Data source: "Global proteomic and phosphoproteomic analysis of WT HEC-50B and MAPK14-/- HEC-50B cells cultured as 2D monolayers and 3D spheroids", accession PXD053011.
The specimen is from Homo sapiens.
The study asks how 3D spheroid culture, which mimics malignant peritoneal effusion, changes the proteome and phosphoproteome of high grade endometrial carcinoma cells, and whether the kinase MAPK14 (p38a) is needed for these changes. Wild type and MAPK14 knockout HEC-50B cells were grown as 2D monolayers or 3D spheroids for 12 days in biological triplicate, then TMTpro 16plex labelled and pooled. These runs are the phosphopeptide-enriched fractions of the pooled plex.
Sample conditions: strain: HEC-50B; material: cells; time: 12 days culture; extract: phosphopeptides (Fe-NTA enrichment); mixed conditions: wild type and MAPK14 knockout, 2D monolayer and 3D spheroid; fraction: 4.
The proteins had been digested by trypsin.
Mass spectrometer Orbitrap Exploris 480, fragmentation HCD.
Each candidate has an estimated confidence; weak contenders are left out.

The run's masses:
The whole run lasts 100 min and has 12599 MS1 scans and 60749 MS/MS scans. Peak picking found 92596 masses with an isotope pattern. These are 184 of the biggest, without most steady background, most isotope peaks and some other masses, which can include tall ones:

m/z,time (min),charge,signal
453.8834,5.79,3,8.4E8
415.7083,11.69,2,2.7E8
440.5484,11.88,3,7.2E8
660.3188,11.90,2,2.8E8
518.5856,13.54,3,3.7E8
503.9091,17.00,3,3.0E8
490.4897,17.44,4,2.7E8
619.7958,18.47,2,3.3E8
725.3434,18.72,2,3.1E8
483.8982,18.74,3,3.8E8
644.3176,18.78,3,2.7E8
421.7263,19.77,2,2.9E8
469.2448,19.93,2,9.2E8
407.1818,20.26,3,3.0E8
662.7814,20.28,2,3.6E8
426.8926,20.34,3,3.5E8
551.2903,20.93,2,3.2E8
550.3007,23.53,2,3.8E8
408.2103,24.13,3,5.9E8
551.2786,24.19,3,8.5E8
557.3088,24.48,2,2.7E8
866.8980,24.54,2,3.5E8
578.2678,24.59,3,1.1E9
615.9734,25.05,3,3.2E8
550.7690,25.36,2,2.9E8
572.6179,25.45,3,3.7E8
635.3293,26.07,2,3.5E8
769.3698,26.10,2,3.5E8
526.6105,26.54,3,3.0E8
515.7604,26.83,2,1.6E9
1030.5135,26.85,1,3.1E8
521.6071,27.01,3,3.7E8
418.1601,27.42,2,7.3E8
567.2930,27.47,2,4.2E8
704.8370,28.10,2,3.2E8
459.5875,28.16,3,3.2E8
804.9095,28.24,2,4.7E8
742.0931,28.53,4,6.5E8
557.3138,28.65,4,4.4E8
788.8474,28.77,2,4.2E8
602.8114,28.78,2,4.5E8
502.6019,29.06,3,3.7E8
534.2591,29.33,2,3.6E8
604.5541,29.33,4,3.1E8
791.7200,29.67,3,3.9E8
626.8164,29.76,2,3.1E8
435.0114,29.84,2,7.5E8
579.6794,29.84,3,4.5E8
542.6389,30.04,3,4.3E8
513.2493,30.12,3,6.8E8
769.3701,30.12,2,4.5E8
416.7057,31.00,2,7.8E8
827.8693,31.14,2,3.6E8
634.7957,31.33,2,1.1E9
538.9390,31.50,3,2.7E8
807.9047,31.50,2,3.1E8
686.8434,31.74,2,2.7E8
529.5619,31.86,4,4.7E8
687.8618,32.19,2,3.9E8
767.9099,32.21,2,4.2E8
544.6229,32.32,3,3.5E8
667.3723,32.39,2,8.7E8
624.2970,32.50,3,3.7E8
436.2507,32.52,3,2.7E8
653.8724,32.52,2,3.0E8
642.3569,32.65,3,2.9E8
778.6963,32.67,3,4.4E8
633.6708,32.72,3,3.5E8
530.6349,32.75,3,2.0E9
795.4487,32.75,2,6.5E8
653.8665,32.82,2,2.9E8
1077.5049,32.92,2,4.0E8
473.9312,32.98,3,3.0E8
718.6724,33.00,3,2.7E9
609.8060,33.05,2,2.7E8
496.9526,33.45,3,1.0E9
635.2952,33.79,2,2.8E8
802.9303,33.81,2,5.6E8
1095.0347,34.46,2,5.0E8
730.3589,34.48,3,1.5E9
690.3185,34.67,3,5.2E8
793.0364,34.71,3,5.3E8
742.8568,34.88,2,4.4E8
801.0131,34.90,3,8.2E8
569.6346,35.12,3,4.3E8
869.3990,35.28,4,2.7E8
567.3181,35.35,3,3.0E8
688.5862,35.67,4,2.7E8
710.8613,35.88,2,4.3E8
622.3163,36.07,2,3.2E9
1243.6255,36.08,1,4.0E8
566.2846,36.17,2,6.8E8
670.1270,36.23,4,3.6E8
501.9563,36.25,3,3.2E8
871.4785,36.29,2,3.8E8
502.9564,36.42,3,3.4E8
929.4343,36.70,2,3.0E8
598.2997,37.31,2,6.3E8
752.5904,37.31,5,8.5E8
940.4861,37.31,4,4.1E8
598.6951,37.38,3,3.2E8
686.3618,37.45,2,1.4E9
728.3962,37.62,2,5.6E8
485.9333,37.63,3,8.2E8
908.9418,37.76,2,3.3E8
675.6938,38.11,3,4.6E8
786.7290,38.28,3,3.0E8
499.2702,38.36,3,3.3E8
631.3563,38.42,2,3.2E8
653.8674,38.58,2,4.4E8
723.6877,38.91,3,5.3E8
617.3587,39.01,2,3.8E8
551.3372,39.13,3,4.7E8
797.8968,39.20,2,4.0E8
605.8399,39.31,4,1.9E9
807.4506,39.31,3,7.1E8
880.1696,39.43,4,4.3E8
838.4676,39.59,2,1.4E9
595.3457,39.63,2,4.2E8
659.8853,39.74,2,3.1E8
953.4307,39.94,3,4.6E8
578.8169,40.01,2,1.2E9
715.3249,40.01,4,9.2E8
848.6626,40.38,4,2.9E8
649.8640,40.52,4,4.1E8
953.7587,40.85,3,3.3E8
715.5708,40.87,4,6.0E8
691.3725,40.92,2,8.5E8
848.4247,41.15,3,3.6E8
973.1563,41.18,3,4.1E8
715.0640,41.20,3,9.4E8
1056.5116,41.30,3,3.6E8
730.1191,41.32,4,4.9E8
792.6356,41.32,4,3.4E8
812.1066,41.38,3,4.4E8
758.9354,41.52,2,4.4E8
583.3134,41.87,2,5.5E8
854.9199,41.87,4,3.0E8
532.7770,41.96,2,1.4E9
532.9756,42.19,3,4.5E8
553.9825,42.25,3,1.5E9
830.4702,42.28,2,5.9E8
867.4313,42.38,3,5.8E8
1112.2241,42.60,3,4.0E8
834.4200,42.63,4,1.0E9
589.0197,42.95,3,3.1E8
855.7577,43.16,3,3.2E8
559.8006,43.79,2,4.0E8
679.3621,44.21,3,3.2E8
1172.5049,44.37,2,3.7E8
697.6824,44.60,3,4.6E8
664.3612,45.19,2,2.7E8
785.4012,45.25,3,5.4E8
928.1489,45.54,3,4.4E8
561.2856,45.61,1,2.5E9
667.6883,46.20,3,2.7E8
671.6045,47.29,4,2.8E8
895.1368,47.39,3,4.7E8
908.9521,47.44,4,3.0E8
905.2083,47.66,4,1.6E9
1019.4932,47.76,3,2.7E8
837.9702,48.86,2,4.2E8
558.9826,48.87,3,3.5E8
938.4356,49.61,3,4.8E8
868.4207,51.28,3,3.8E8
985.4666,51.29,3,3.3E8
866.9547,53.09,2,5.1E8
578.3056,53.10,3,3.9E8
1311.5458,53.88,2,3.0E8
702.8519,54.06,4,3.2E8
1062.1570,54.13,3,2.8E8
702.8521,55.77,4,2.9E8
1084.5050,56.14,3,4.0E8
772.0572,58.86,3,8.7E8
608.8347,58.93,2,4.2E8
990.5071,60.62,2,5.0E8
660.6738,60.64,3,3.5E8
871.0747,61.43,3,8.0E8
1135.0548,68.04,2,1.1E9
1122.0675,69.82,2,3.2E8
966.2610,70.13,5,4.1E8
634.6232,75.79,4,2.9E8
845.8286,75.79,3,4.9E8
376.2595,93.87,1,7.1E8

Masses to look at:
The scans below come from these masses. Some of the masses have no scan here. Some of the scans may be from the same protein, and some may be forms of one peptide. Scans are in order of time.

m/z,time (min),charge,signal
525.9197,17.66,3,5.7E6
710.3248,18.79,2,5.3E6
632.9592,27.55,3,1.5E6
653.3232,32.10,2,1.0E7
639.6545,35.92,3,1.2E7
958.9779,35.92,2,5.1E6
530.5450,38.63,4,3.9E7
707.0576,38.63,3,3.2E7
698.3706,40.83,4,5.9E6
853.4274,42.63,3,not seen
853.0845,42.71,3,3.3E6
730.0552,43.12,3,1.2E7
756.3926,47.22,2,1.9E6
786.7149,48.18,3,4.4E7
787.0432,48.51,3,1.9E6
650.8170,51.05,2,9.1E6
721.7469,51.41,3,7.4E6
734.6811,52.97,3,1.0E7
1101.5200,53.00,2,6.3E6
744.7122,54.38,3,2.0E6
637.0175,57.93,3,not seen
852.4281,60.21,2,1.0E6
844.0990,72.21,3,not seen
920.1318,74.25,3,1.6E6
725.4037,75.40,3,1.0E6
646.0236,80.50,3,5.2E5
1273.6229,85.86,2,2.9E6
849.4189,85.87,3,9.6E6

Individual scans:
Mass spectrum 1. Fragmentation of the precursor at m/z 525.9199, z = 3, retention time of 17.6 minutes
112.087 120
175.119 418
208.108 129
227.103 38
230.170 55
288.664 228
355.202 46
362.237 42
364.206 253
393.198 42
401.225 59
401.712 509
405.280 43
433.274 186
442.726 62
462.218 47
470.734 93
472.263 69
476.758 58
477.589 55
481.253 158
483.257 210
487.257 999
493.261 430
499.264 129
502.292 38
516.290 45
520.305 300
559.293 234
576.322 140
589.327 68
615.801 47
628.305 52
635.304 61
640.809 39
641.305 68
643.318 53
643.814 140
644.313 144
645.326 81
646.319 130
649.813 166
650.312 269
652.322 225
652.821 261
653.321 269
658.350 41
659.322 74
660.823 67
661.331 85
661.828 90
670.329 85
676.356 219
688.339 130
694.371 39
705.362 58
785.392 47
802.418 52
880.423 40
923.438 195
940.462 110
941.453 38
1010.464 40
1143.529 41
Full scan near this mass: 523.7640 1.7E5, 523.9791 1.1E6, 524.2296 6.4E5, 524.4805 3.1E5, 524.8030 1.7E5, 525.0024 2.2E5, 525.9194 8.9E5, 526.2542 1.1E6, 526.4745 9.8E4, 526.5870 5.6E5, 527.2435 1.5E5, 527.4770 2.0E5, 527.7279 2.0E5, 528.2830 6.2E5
ID: (+304.21)-GASSS(+79.97)PESASRR - 80% / (+304.21)-GASS(+79.97)SPESASRR - 15%
Same sequence; the site is what is uncertain.
Annotation (best match):
112.087	immonium R-NH3
175.119	y1
227.103	internal PE
288.664	y5++
362.237	b1
393.198	y7-NH3++
401.225	y3-NH3
401.712	y7++
405.280	a2
433.274	b2
472.263	y4-NH3
493.261	p-H3PO4+++
502.292	b3-H2O
520.305	b3
559.293	y5-NH3
576.322	y5
589.327	b4-H2O
628.305	internal PESASR
676.356	b5-H3PO4
688.339	y6-NH3
705.362	y6
785.392	y7-NH3
802.418	y7

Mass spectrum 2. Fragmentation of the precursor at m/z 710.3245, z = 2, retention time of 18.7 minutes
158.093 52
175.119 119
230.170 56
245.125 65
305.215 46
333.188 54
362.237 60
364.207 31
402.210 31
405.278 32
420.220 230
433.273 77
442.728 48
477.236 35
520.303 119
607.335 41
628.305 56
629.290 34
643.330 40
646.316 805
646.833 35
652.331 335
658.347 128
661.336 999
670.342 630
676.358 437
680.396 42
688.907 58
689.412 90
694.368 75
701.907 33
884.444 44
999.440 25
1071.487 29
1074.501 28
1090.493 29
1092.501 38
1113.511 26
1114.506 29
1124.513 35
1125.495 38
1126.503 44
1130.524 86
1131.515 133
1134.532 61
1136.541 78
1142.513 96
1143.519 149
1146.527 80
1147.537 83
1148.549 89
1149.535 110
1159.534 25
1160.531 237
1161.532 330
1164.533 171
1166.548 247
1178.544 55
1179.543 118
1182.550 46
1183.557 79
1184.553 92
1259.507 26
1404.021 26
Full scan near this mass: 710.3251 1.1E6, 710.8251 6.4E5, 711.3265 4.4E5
ID: (+304.21)-GASSS(+79.97)PESASR - 98%
Annotation:
158.093	y1-NH3
175.119	y1
245.125	y2-NH3
305.215	tag ion
333.188	y3
362.237	b1
402.210	y4-H2O
405.278	a2
420.220	y4
433.273	b2
520.303	b3
607.335	b4
628.305	y6-H2O
629.290	y6-NH3
646.316	y6
661.336	p-H3PO4++
676.358	b5-H3PO4
1147.537	b10-H3PO4
1148.549	b10-H3PO4 M+1

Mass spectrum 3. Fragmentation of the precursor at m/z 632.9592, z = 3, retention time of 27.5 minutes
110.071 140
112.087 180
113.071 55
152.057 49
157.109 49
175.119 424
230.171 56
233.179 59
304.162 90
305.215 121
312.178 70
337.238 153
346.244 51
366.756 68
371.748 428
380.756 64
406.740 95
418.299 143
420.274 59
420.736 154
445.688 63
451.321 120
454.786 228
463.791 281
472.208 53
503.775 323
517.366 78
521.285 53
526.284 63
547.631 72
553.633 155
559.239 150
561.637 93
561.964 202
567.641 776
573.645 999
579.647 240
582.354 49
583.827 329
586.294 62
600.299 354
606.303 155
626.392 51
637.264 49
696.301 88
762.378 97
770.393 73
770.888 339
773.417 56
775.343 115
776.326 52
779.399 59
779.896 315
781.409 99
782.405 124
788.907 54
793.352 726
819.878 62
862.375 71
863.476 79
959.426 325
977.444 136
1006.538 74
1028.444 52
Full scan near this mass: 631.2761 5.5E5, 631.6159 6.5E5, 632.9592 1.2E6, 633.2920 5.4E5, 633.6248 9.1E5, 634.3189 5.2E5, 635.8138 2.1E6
ID: (+304.21)-LVRS(+79.97)PS(+79.97)PHSC(+57.02)HR - 99%
Annotation:
110.071	immonium H
112.087	immonium R-NH3
157.109	y1-H2O
175.119	y1
305.215	tag ion
312.178	y2
337.238	b3++
371.748	b4-H3PO4++
418.299	b1
420.274	b5-H3PO4++
420.736	b4++
472.208	y3
503.775	b6-H3PO4++
517.366	b2
559.239	y4
600.299	p-H3PO4+++
696.301	y5
775.343	y6-H2O
776.326	y6-NH3
793.352	y6
862.375	y7-H3PO4
959.426	y8-H3PO4
1006.538	b6-H3PO4

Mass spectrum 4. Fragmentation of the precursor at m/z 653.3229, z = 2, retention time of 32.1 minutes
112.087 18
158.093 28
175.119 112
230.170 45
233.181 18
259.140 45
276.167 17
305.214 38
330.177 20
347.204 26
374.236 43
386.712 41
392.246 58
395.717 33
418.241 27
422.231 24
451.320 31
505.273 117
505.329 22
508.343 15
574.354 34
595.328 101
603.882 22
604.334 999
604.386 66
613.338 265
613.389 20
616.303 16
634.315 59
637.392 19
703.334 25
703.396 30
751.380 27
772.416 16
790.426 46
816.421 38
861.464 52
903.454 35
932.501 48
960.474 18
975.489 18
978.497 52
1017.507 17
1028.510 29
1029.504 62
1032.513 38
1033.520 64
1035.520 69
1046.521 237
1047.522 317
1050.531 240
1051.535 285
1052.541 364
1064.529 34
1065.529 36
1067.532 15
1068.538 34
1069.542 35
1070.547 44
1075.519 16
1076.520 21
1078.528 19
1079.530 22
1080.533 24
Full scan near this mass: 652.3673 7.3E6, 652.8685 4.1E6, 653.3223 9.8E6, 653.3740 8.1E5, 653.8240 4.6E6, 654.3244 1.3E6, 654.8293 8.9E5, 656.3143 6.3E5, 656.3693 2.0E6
ID: (+304.21)-SLS(+79.97)ESAATR - 99%
Annotation:
112.087	immonium R-NH3
158.093	y1-NH3
175.119	y1
259.140	y2-NH3
276.167	y2
305.214	tag ion
330.177	y3-NH3
347.204	y3
392.246	b1
418.241	y4
505.273	y5
505.329	b2
574.354	b3-H3PO4
604.334	p-H3PO4++
616.303	y6-H2O
634.315	y6
703.334	y7-H3PO4
703.396	b4-H3PO4
790.426	b5-H3PO4
816.421	y8-H3PO4
861.464	b6-H3PO4
932.501	b7-H3PO4

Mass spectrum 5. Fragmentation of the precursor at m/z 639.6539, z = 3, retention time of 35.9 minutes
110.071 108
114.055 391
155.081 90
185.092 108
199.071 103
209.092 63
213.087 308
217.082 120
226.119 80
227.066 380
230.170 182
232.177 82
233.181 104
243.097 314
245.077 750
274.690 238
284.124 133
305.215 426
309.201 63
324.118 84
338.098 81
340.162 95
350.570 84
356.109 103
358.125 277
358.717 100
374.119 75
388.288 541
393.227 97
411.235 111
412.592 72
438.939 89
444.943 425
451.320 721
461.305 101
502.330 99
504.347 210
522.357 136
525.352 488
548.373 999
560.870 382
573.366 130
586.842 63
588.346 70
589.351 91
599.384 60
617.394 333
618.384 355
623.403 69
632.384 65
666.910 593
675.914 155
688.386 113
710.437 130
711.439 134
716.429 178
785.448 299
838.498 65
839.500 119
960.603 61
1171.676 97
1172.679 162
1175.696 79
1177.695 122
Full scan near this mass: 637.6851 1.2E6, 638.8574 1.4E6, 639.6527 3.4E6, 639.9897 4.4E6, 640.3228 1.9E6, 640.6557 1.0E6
ID: (+42.01)-AEDEPDAK(+304.21)S(+79.97)PK(+304.21) - 99%
Annotation:
114.055	b1
243.097	b2
274.690	y2++
284.124	internal PDA
305.215	tag ion
309.201	y3-H3PO4++
356.109	internal EDE-H2O
358.125	b3
374.119	internal EDE
451.320	y1
525.352	y4-H3PO4++
548.373	y2
560.870	y5-H3PO4++
617.394	y3-H3PO4
618.384	y6-H3PO4++
666.910	y7-H3PO4++
716.429	internal PDAK(+304.21)

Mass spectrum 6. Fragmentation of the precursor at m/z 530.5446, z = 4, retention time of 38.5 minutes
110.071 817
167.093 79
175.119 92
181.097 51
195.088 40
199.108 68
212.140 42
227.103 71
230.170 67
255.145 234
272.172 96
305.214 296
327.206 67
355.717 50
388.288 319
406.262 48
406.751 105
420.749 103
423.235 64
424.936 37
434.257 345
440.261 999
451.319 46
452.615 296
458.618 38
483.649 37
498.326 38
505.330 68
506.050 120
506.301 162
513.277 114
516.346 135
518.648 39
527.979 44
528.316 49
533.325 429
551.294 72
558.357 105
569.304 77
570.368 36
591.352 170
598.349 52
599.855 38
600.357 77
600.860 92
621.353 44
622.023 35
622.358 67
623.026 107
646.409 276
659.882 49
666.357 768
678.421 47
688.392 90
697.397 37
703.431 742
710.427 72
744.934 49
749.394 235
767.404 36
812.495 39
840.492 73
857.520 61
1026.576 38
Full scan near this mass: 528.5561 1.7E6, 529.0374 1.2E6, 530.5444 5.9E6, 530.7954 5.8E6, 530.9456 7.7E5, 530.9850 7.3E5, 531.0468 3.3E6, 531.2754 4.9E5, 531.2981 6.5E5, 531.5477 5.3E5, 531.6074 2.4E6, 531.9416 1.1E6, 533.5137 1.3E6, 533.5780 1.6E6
ID: (+304.21)-EVLGHK(+304.21)T(+79.97)PEPAPR - 99%
Annotation:
110.071	immonium H
167.093	internal GH-CO
175.119	y1
195.088	internal GH
199.108	internal PE-CO
227.103	internal PE
255.145	y2-NH3
272.172	y2
305.214	tag ion
406.262	a1
420.749	b5++
423.235	y4-NH3
424.936	b6+++
434.257	b1
440.261	y4
505.330	a2
506.050	p-H3PO4++++
506.301	p-H3PO4++++ M+1
533.325	b2
551.294	y5-H2O
569.304	y5
570.368	internal HK(+304.21)
591.352	y8-H3PO4++
646.409	b3
659.882	y9-H3PO4++
666.357	y6
678.421	b7-H3PO4++
688.392	y10-H3PO4++
703.431	b4
744.934	y11-H3PO4++
749.394	y7-H3PO4
812.495	a5
840.492	b5

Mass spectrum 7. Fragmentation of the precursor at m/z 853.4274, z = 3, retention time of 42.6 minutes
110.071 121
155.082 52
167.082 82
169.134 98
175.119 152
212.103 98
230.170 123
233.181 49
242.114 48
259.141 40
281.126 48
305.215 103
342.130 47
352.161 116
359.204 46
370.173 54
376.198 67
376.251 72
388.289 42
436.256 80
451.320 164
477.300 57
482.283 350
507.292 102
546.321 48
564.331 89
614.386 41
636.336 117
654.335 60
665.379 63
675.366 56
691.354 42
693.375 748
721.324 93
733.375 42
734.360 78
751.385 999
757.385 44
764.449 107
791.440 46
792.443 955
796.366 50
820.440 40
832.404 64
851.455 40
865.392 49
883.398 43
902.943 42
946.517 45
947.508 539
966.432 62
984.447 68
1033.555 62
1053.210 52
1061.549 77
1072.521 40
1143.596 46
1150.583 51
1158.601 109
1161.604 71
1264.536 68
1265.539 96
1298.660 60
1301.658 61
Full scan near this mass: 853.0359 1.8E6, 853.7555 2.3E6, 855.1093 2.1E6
ID: (+304.21)-ATSEVPGSQAS(+79.97)PNPVPGDGLHR at M+1 - 90%
Annotation:
110.071	immonium H
155.082	internal PG
175.119	y1
212.103	internal PN
242.114	internal PGS
305.215	tag ion
370.173	internal PGSQ
376.198	y7++
376.251	b1
477.300	b2
482.283	y4
546.321	b3-H2O
564.331	b3
654.335	y6
665.379	a4
675.366	b4-H2O
693.375	b4
733.375	y7-H2O
734.360	y7-NH3
751.385	y7
757.385	y15-H3PO4++
764.449	a5
792.443	b5
883.398	y17++
946.517	b7
947.508	y9
1033.555	b8
1061.549	y10
1143.596	b9-H2O
1158.601	y11
1161.604	b9
1298.660	y13-H3PO4
1301.658	b11-H3PO4

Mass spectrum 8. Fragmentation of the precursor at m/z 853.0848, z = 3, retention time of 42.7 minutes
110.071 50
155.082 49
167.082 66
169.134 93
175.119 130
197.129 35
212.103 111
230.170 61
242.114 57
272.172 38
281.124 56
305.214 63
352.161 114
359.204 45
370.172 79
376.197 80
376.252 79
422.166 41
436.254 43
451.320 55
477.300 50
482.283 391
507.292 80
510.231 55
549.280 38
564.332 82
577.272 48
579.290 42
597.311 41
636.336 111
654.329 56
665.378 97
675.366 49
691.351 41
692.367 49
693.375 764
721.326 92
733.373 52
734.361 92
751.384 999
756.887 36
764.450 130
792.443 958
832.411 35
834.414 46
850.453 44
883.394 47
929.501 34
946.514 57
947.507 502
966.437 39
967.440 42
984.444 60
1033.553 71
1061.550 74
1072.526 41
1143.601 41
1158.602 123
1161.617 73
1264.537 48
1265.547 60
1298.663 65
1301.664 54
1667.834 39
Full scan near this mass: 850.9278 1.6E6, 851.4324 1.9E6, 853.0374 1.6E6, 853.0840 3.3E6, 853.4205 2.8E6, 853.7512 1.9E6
ID: (+304.21)-ATSEVPGSQAS(+79.97)PNPVPGDGLHR - 99%
Annotation:
110.071	immonium H
155.082	internal PG
169.134	internal VP-CO
175.119	y1
197.129	internal VP
212.103	internal PN
242.114	internal PGS
305.214	tag ion
370.172	internal PGSQ
376.197	y7++
376.252	b1
477.300	b2
482.283	y4
564.332	b3
577.272	internal PGDGLH
597.311	y5
654.329	y6
665.378	a4
675.366	b4-H2O
693.375	b4
733.373	y7-H2O
734.361	y7-NH3
751.384	y7
764.450	a5
792.443	b5
834.414	y17-H3PO4++
850.453	y8
929.501	y9-H2O
946.514	b7
947.507	y9
1033.553	b8
1061.550	y10
1143.601	b9-H2O
1158.602	y11
1161.617	b9
1298.663	y13-H3PO4
1301.664	b11-H3PO4
1667.834	y17-H3PO4

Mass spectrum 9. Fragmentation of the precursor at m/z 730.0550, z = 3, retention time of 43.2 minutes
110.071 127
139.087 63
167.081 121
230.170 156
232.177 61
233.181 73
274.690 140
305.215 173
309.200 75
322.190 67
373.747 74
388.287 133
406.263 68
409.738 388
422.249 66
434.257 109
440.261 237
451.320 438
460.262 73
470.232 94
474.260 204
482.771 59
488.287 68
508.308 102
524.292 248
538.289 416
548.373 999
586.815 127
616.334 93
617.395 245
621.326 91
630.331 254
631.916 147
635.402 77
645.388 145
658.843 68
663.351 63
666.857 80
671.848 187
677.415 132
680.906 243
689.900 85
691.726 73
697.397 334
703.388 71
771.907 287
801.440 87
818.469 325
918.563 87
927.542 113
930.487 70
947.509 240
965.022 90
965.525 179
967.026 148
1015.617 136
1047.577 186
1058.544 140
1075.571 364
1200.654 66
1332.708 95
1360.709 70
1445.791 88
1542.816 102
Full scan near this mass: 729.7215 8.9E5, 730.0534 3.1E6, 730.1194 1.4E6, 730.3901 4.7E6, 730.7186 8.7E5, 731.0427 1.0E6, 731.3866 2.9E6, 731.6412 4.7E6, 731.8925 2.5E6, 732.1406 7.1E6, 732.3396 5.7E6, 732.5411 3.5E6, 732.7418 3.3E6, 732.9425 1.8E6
ID: (+304.21)-RLEDEQPSTLS(+79.97)PK(+304.21) - 90% / (+304.21)-RLEDEQPST(+79.97)LSPK(+304.21) - 5%
Same sequence; the site is what is uncertain.
Annotation (best match):
274.690	y2++
305.215	tag ion
309.200	y3-H3PO4++
409.738	b4++
451.320	y1
474.260	b5++
508.308	y7-H3PO4++
538.289	b6++
548.373	y2
586.815	b7++
617.395	y3-H3PO4
621.326	y8++
630.331	b8++
671.848	b9-H2O++
697.397	p-H3PO4+++
771.907	b11-H3PO4++
801.440	b4-NH3
818.469	b4
918.563	y6-H3PO4
930.487	b5-NH3
947.509	b5
1015.617	y7-H3PO4
1047.577	a6
1058.544	b6-NH3
1075.571	b6
1332.708	a9
1360.709	b9
1542.816	b11-H3PO4

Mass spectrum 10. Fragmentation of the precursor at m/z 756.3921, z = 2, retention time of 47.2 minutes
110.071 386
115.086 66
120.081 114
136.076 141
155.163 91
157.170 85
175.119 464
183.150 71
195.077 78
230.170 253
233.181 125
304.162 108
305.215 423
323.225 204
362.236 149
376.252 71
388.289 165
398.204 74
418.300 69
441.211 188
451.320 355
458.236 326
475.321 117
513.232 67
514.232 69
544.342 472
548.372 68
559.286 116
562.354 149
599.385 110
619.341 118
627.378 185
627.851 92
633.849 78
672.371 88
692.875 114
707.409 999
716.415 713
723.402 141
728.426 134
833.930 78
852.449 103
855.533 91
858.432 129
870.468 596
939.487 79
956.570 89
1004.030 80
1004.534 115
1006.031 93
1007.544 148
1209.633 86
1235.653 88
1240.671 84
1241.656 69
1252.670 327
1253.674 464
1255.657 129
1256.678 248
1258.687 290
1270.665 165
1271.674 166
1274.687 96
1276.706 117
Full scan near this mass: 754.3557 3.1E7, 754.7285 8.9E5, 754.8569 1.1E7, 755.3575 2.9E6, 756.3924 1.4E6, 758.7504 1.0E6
ID: (+304.21)-GLS(+79.97)PTLTPGER - 98%
Annotation:
175.119	y1
304.162	y2
305.215	tag ion
362.236	b1
441.211	y4-NH3
458.236	y4
475.321	b2
544.342	b3-H3PO4
559.286	y5
672.371	y6
707.409	p-H3PO4++
855.533	b6-H3PO4
870.468	y8
939.487	y9-H3PO4
956.570	b7-H3PO4

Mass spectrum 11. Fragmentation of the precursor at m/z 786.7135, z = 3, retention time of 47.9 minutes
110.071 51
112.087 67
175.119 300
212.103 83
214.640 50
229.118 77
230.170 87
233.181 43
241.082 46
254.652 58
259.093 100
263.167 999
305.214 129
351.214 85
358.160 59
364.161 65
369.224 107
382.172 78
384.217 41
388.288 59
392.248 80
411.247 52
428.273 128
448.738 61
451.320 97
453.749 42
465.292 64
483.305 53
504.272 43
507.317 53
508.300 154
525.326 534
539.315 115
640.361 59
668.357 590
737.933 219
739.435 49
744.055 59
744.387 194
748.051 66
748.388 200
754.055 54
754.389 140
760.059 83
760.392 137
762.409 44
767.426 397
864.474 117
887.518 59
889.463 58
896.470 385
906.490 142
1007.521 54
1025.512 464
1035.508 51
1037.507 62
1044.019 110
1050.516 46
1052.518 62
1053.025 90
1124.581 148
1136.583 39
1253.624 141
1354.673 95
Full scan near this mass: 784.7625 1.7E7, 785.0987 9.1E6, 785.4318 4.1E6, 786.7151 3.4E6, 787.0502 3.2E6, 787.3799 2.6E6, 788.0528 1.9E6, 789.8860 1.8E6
ID: (+304.21)-SFEVEEVETPNST(+79.97)PPRR - 90% / (+304.21)-SFEVEEVETPNS(+79.97)TPPRR - 10%
Same sequence; the site is what is uncertain.
Annotation (best match):
112.087	immonium R-NH3
175.119	y1
212.103	internal PN
214.640	y3++
229.118	internal EV
241.082	internal EE-H2O
254.652	y4-NH3++
259.093	internal EE
263.167	y4++
305.214	tag ion
351.214	internal PPR
358.160	internal EVE
392.248	b1
411.247	y3-NH3
428.273	y3
453.749	y8-H3PO4++
504.272	y9-H3PO4++
507.317	y4-H2O
508.300	y4-NH3
525.326	y4
539.315	b2
640.361	a3
668.357	b3
739.435	a4
754.055	p-H3PO4+++
754.389	p-H3PO4+++ M+1
767.426	b4
896.470	b5
906.490	y8-H3PO4
1025.512	b6
1124.581	b7
1136.583	y10-H3PO4
1253.624	b8
1354.673	b9

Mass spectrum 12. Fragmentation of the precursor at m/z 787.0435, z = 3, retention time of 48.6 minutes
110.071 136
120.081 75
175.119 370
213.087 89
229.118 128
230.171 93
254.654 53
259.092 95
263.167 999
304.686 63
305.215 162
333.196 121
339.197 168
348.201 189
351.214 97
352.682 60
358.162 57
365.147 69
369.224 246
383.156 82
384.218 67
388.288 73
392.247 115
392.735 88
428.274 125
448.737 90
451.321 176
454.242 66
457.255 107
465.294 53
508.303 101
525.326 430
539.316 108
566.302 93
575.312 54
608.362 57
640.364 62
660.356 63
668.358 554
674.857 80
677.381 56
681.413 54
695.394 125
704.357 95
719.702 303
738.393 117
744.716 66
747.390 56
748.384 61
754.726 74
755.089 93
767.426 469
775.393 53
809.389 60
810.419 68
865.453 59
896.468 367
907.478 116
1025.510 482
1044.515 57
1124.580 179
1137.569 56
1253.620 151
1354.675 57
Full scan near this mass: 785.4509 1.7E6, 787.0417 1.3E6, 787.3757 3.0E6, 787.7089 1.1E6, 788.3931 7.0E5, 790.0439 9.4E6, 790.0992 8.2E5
Compared with scan 11, this peptide measures about 0.99 Da heavier. Shared peaks include that scan's b6, b7, b8, b9, y1, y3, y4 and y4++.
ID: (+304.21)-SFEVEEVETPN(+0.98)S(+79.97)TPPRR - 90%
Annotation:
120.081	immonium F
175.119	y1
213.087	internal PN(+0.98)
229.118	internal EV
254.654	y4-NH3++
259.092	internal EE
263.167	y4++
304.686	y5-H2O++
305.215	tag ion
348.201	y6-H3PO4++
351.214	internal PPR
358.162	internal EVE
392.247	b1
428.274	y3
454.242	y8-H3PO4++
508.303	y4-NH3
525.326	y4
539.316	b2
608.362	y5-H2O
640.364	a3
668.358	b3
695.394	y6-H3PO4
767.426	b4
810.419	y7-H3PO4
896.468	b5
907.478	y8-H3PO4
1025.510	b6
1124.580	b7
1137.569	y10-H3PO4
1253.620	b8
1354.675	b9

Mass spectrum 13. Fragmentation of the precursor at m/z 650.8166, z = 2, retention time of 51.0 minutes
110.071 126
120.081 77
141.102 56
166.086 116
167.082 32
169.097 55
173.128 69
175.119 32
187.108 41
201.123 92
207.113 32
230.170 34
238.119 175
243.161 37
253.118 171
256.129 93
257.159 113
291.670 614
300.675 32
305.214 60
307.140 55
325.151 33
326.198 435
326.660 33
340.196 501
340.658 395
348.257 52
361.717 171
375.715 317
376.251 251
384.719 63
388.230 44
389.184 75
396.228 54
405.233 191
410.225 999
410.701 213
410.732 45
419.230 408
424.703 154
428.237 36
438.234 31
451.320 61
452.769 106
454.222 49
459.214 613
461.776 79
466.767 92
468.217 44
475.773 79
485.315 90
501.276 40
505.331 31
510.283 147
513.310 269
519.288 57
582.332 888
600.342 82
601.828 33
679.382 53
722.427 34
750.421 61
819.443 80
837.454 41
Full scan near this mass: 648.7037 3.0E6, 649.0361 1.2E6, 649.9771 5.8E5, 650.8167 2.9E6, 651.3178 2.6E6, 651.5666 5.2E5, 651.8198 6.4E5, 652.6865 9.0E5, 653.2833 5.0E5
ID: (+304.21)-AHS(+79.97)PASLSF - 99%
Annotation:
110.071	immonium H
120.081	immonium F
141.102	internal PA-CO
166.086	y1
169.097	internal PA
173.128	internal SL-CO
201.123	internal SL
238.119	internal PAS-H2O
253.118	y2
256.129	internal PAS
305.214	tag ion
340.196	b4-H3PO4++
348.257	a1
375.715	b5-H3PO4++
376.251	b1
389.184	b4++
419.230	b6-H3PO4++
424.703	b5++
459.214	b6-H2O++
468.217	b6++
475.773	b7-H3PO4++
485.315	a2
513.310	b2
519.288	b8-H3PO4++
582.332	b3-H3PO4
601.828	p-H3PO4++
679.382	b4-H3PO4
750.421	b5-H3PO4
837.454	b6-H3PO4

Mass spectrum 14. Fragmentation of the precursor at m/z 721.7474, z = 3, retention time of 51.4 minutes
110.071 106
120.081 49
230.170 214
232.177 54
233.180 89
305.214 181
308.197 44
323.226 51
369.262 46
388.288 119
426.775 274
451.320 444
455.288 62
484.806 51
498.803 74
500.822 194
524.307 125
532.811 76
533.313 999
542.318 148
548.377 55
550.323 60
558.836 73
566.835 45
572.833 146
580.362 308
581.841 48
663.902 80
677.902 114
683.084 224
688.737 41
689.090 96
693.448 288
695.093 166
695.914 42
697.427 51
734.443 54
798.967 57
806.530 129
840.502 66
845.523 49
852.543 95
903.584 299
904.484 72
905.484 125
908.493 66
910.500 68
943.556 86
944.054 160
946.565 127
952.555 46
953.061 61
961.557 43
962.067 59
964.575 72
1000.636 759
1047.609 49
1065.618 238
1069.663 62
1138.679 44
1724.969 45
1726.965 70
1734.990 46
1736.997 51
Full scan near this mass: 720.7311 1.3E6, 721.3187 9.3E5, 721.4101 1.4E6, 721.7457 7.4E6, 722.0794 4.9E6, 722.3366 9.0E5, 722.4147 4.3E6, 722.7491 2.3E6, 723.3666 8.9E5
ID: (+304.21)-K(+304.21)DGSS(+79.97)PPLLEK(+304.21) - 99%
Annotation:
305.214	tag ion
308.197	internal PPL
369.262	b1++
426.775	b2++
451.320	y1
455.288	b3++
498.803	b4++
500.822	y6++
533.313	b5-H3PO4++
550.323	internal PPLLE
580.362	y2
581.841	b6-H3PO4++
689.090	p-H3PO4+++
693.448	y3
806.530	y4
852.543	b2
903.584	y5
1000.636	y6
1065.618	b5-H3PO4
1069.663	y7-H3PO4

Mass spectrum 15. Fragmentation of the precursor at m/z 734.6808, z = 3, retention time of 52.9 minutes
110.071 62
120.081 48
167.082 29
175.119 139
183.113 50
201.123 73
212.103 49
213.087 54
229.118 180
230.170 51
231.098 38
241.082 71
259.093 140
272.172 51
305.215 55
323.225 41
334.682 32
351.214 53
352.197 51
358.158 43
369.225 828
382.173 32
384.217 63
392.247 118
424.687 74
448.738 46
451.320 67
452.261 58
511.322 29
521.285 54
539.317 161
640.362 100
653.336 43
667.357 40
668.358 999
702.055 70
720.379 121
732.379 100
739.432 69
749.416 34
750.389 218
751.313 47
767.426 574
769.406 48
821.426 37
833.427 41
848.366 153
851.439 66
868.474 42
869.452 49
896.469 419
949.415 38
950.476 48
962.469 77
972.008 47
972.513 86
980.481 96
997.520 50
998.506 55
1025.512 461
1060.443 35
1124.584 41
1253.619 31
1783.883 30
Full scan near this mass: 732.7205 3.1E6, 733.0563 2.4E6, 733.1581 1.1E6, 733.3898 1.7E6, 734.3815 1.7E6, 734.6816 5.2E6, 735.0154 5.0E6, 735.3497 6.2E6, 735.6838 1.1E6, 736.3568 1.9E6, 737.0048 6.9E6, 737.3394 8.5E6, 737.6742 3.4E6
Against scan 11, the neutral mass is about 156.10 Da lighter. Recurring here: scan 11's b2, b3, b4, b5, b6, b7, b8 and y1. Shifted by that mass: that scan's y3 to 272.172 (y2 here), y4 to 369.225 (y3 here).
ID: (+304.21)-SFEVEEVETPNST(+79.97)PPR - 95%
Annotation:
120.081	immonium F
175.119	y1
201.123	internal EV-CO
212.103	internal PN
213.087	internal ET-H2O
229.118	internal EV
231.098	internal ET
241.082	internal EE-H2O
259.093	internal EE
272.172	y2
305.215	tag ion
351.214	y3-H2O
352.197	y3-NH3
358.158	internal EVE
369.225	y3
392.247	b1
424.687	y7++
452.261	y4-H3PO4
511.322	a2
539.317	b2
640.362	a3
653.336	y6-H3PO4
668.358	b3
739.432	a4
749.416	b4-H2O
750.389	y7-H3PO4
751.313	y6
767.426	b4
848.366	y7
851.439	y8-H3PO4
868.474	a5
896.469	b5
949.415	y8
980.481	y9-H3PO4
997.520	a6
1025.512	b6
1060.443	y9-H2O
1124.584	b7
1253.619	b8

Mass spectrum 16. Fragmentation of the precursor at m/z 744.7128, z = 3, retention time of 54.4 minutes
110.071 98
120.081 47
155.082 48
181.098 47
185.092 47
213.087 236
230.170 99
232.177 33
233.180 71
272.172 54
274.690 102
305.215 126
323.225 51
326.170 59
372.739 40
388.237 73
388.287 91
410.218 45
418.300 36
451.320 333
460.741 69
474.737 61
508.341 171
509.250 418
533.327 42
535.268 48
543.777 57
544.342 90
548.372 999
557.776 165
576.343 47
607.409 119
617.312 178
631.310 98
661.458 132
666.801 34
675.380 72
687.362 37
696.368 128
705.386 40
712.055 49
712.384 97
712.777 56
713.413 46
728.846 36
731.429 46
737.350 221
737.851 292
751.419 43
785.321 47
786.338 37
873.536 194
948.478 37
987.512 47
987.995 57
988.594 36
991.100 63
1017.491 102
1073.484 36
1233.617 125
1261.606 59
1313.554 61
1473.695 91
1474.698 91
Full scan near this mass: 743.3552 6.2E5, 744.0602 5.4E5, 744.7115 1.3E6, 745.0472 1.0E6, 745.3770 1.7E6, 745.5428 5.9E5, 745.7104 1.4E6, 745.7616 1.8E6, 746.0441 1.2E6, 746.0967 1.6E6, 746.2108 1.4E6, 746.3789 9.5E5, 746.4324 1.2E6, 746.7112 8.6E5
ID: (+304.21)-RDENES(+79.97)PFPDIPK(+304.21) - 99%
Annotation:
120.081	immonium F
185.092	internal PD-CO
213.087	internal PD
274.690	y2++
305.215	tag ion
326.170	internal PDI
410.218	b4++
451.320	y1
474.737	b5++
509.250	b6-H3PO4++
548.372	y2
557.776	b7-H3PO4++
576.343	b2
631.310	b8-H3PO4++
661.458	y3
705.386	b3
712.055	p-H3PO4+++
712.384	p-H3PO4+++ M+1
737.350	b10-H3PO4++
737.851	b10-H3PO4++ M+1
786.338	b10++
873.536	y5
948.478	b5
1017.491	b6-H3PO4
1261.606	b8-H3PO4
1473.695	b10-H3PO4
1474.698	b10-H3PO4 M+1

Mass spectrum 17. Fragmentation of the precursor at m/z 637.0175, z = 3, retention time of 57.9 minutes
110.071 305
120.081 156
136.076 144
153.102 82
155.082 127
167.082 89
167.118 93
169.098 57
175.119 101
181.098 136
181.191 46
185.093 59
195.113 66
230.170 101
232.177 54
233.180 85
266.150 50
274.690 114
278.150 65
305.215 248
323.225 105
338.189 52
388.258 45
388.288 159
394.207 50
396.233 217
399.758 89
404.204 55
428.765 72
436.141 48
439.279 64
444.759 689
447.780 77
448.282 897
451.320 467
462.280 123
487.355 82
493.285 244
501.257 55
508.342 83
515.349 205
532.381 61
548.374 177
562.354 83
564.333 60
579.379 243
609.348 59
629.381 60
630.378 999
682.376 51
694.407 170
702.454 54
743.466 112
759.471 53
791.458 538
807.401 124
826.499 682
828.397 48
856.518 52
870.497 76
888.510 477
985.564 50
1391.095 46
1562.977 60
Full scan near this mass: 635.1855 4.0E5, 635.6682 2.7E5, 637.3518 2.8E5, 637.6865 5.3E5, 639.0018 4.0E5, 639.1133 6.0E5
ID: (+304.21)-PLDIT(+79.97)PPPDQK(+304.21) - 99%
Annotation:
167.118	internal PP-CO
195.113	internal PP
305.215	tag ion
396.233	y4++
444.759	y5++
451.320	y1
487.355	a2
493.285	y6++
515.349	b2
562.354	y2-NH3
579.379	y2
630.378	b3
694.407	y3
743.466	b4
791.458	y4
826.499	b5-H3PO4
870.497	y5-H2O
888.510	y5
985.564	y6

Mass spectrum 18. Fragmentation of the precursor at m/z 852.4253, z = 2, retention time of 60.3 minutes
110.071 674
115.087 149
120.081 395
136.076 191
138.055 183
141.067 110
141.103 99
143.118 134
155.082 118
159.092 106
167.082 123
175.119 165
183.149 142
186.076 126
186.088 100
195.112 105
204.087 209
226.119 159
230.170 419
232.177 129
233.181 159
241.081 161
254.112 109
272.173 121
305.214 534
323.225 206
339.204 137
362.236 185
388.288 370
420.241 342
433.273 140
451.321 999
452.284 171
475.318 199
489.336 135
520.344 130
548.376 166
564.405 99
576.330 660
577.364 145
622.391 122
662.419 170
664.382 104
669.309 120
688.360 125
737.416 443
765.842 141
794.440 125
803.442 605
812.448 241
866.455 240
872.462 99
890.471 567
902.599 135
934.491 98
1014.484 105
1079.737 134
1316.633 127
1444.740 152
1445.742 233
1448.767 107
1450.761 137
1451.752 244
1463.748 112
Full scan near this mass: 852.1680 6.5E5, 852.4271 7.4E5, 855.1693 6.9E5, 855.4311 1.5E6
ID: (+304.21)-GLFDEYGS(+79.97)K(+304.21) - 90%
Annotation:
120.081	immonium F
136.076	immonium Y
305.214	tag ion
362.236	b1
451.321	y1
475.318	b2
520.344	y2-H3PO4
577.364	y3-H3PO4
622.391	b3
737.416	b4
803.442	p-H3PO4++
866.455	b5

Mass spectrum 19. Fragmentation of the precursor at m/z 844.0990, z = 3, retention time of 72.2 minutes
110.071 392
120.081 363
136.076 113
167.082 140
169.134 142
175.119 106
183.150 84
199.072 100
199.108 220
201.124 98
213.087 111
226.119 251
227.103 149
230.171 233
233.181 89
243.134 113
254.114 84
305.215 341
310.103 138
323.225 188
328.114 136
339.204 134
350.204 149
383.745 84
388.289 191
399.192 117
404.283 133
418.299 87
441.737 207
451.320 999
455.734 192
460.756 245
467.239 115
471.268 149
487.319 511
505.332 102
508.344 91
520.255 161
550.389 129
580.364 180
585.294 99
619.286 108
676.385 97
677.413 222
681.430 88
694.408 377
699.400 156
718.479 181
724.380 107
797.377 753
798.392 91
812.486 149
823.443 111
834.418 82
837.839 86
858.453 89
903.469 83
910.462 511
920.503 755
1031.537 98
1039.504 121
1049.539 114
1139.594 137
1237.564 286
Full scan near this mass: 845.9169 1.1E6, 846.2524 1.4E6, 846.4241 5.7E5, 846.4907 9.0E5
ID: (+304.21)-VT(+79.97)PDIEESLLEPENEK(+304.21) - 99%
Annotation:
199.108	internal EP-CO
201.124	internal SL
213.087	internal PD
227.103	internal EP
243.134	internal IE
305.215	tag ion
404.283	b1
451.320	y1
460.756	y5++
487.319	b2-H3PO4
580.364	y2
585.294	b2
694.408	y3
699.400	b4-H3PO4
797.377	b4
812.486	b5-H3PO4
823.443	y4
858.453	y12-H2O++
903.469	y5-NH3
910.462	b5
920.503	y5
1031.537	y6-H2O
1039.504	b6
1049.539	y6
1237.564	b8-H2O

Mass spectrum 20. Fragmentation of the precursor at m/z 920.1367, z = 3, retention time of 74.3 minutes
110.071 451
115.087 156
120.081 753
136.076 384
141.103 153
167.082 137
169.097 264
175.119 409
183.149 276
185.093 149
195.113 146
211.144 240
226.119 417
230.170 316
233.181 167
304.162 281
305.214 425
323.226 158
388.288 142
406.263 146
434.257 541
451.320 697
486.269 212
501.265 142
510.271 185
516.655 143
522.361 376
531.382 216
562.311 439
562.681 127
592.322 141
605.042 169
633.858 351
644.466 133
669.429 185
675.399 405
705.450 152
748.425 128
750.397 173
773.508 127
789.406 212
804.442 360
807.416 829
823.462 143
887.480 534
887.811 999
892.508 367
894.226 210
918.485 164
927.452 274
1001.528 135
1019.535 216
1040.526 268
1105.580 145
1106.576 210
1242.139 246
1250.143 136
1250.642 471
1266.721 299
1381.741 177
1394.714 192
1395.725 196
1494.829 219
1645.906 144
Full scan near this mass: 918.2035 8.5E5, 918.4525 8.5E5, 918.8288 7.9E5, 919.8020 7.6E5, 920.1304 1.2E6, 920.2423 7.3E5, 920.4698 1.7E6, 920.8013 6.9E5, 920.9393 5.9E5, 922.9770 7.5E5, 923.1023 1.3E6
ID: (+304.21)-EQLENTFLDYANK(+304.21)LS(+79.97)ER - 99%
Annotation:
120.081	immonium F
136.076	immonium Y
175.119	y1
304.162	y2
305.214	tag ion
406.263	a1
434.257	b1
486.269	y4-H3PO4
562.311	b2
633.858	y8-H3PO4++
675.399	b3
804.442	b4
887.480	p-H3PO4+++
887.811	p-H3PO4+++ M+1
918.485	b5
1001.528	b6-H2O
1019.535	b6
1266.721	y8-H3PO4
1381.741	y9-H3PO4
1394.714	b9
1395.725	b9 M+1
1494.829	y10-H3PO4

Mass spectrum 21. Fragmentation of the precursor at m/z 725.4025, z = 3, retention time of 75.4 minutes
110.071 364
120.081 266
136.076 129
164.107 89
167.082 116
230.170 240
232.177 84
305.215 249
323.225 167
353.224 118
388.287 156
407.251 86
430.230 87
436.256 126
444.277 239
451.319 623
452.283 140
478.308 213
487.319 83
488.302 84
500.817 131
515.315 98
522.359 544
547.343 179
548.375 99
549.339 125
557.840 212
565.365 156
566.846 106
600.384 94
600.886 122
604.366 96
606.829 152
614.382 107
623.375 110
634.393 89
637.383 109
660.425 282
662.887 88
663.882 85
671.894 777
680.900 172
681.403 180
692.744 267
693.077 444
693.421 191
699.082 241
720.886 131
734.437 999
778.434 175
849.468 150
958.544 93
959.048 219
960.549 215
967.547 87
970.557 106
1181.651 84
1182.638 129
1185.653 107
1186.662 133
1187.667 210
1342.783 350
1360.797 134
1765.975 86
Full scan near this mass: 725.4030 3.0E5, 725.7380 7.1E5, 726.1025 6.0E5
ID: (+304.21)-MLRLS(+79.97)LNIDPDAK(+304.21) - 99%
Annotation:
305.215	tag ion
353.224	b3++
436.256	b1
444.277	b5-H3PO4++
451.319	y1
500.817	b6-H3PO4++
522.359	y2
549.339	b2
557.840	b7-H3PO4++
606.829	b7++
614.382	b8-H3PO4++
637.383	y3
671.894	b9-H3PO4++
692.744	p-H3PO4+++
693.077	p-H3PO4+++ M+1
720.886	b9++
734.437	y4
849.468	y5
1342.783	b9-H3PO4

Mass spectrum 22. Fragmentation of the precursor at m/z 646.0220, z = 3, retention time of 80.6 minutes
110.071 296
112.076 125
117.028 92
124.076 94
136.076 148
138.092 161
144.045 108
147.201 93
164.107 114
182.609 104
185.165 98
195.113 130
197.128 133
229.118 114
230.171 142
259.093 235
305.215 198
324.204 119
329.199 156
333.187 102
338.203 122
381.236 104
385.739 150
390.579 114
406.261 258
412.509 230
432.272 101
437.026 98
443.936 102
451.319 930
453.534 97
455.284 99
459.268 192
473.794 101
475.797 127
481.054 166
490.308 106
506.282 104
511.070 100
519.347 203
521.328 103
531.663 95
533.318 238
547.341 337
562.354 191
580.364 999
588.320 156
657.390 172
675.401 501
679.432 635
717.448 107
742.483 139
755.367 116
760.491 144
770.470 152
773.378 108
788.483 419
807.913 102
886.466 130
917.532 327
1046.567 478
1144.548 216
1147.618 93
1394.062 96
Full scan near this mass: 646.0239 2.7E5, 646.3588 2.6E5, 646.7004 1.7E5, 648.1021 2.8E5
ID: (+304.21)-TIS(+79.97)SLEEIVEK(+304.21) - 55% / (+304.21)-TISS(+79.97)LEEIVEK(+304.21) - 45%
Same sequence; the site is what is uncertain.
Annotation (best match):
229.118	internal VE
259.093	internal EE
305.215	tag ion
406.261	b1
451.319	y1
519.347	b2
562.354	y2-H2O
580.364	y2
675.401	b4-H3PO4
679.432	y3
755.367	b4-H2O
773.378	b4
788.483	b5-H3PO4
886.466	b5
917.532	b6-H3PO4
1046.567	b7-H3PO4
1144.548	b7

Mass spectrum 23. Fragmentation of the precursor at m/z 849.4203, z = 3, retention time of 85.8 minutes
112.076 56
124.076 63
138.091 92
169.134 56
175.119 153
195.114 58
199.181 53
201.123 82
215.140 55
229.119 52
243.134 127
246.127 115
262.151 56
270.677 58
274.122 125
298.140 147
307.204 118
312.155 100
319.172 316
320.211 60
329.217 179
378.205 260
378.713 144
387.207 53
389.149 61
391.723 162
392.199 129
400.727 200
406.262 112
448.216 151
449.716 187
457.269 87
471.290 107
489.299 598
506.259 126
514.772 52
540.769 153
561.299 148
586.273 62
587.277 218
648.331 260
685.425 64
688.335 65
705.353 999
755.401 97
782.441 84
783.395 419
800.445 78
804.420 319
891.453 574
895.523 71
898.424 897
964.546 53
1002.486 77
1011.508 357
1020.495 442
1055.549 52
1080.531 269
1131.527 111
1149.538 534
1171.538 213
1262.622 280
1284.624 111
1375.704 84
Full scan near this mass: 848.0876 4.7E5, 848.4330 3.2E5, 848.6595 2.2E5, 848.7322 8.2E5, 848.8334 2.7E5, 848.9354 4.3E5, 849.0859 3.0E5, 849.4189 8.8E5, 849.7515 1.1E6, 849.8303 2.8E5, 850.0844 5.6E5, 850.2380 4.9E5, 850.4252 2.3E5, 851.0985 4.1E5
ID: (+304.21)-TT(+79.97)PVDLC(+57.02)LLEESVGSLEGSR - 98%
Annotation:
175.119	y1
201.123	internal SL
215.140	internal LE-CO
229.119	internal DL
243.134	internal LE
246.127	internal LC(+57.02)-CO
262.151	y2
274.122	internal LC(+57.02)
312.155	internal PVD
319.172	y3
387.207	internal LC(+57.02)L
389.149	internal DLC(+57.02)
406.262	b1
448.216	y4
489.299	b2-H3PO4
561.299	y5
587.277	b2
648.331	y6
685.425	b4-H3PO4
705.353	y7
755.401	a4
783.395	b4
800.445	b5-H3PO4
804.420	y8
891.453	y9
898.424	b5
1002.486	y10-H2O
1011.508	b6
1020.495	y10
1131.527	y11-H2O
1149.538	y11
1171.538	b7
1262.622	y12
1284.624	b8
1375.704	y13

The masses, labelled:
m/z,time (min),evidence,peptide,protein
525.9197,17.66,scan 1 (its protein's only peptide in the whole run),(+304.21)-GASSS(+79.97)PESASRR (site uncertain),VGLL4 (rests on one peptide)
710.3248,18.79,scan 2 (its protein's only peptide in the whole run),(+304.21)-GASSS(+79.97)PESASR,VGLL4 (rests on one peptide)
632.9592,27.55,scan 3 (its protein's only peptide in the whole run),(+304.21)-LVRS(+79.97)PS(+79.97)PHSC(+57.02)HR,TNFAIP3 (rests on one peptide)
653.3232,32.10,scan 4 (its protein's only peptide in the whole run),(+304.21)-SLS(+79.97)ESAATR,RGS12 (rests on one peptide)
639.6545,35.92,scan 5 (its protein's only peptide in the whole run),(+42.01)-AEDEPDAK(+304.21)S(+79.97)PK(+304.21),RFX5 (rests on one peptide)
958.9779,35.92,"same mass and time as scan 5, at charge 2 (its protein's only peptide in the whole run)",(+42.01)-AEDEPDAK(+304.21)S(+79.97)PK(+304.21),RFX5 (rests on one peptide)
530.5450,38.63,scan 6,(+304.21)-EVLGHK(+304.21)T(+79.97)PEPAPR,SEPTIN9
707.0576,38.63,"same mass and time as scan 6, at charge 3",(+304.21)-EVLGHK(+304.21)T(+79.97)PEPAPR,SEPTIN9
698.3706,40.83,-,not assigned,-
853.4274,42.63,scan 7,(+304.21)-ATSEVPGSQAS(+79.97)PNPVPGDGLHR at M+1,TOE1
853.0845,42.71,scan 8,(+304.21)-ATSEVPGSQAS(+79.97)PNPVPGDGLHR,TOE1
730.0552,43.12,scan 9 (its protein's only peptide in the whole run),(+304.21)-RLEDEQPSTLS(+79.97)PK(+304.21) (site uncertain),KCNMA1 (rests on one peptide)
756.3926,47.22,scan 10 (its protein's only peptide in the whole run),(+304.21)-GLS(+79.97)PTLTPGER,VGLL4 (rests on one peptide)
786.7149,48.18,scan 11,(+304.21)-SFEVEEVETPNST(+79.97)PPRR (site uncertain),SEPTIN9
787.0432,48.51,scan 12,(+304.21)-SFEVEEVETPN(+0.98)S(+79.97)TPPRR,SEPTIN9
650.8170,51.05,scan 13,(+304.21)-AHS(+79.97)PASLSF,PARP4
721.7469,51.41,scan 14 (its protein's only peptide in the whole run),(+304.21)-K(+304.21)DGSS(+79.97)PPLLEK(+304.21),BCOR (rests on one peptide)
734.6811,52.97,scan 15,(+304.21)-SFEVEEVETPNST(+79.97)PPR,SEPTIN9
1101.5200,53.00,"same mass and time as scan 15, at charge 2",(+304.21)-SFEVEEVETPNST(+79.97)PPR,SEPTIN9
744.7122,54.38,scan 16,(+304.21)-RDENES(+79.97)PFPDIPK(+304.21),PARP4
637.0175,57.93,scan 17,(+304.21)-PLDIT(+79.97)PPPDQK(+304.21),PARP4
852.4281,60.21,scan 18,(+304.21)-GLFDEYGS(+79.97)K(+304.21),HSP90B1 (or a close relative)
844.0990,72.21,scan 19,(+304.21)-VT(+79.97)PDIEESLLEPENEK(+304.21),SAFB2
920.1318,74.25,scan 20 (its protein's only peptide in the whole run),(+304.21)-EQLENTFLDYANK(+304.21)LS(+79.97)ER,CALHM5 (rests on one peptide)
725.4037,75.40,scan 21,(+304.21)-MLRLS(+79.97)LNIDPDAK(+304.21),HSP90B1
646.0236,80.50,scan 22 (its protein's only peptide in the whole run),(+304.21)-TIS(+79.97)SLEEIVEK(+304.21) (site uncertain),TMEM192 (rests on one peptide)
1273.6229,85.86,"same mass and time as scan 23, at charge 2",(+304.21)-TT(+79.97)PVDLC(+57.02)LLEESVGSLEGSR,PARP4
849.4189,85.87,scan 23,(+304.21)-TT(+79.97)PVDLC(+57.02)LLEESVGSLEGSR,PARP4

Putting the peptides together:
- Scans 1, 2 and 10: 3 peptides of Transcription cofactor vestigial-like protein 4 (VGLL4, Q14135). These scans cover residues 147-157 and 258-269 of its 290 residues.
- Scans 6, 11, 12 and 15: 3 peptides of Septin-9 (SEPTIN9, Q9UHD8). These scans cover residues 30-46 and 136-148 of its 586 residues.
- Scans 13, 16, 17 and 23: 4 peptides of Protein mono-ADP-ribosyltransferase PARP4 (PARP4, Q9UKK3). These scans cover residues 97-107, 1181-1193, 1333-1341 and 1493-1512 of its 1724 residues.
- Scans 18 and 21: 2 peptides of Endoplasmin (HSP90B1, P14625). These scans cover residues 396-404 and 742-754 of its 803 residues. 1 of the peptides could also come from a close relative.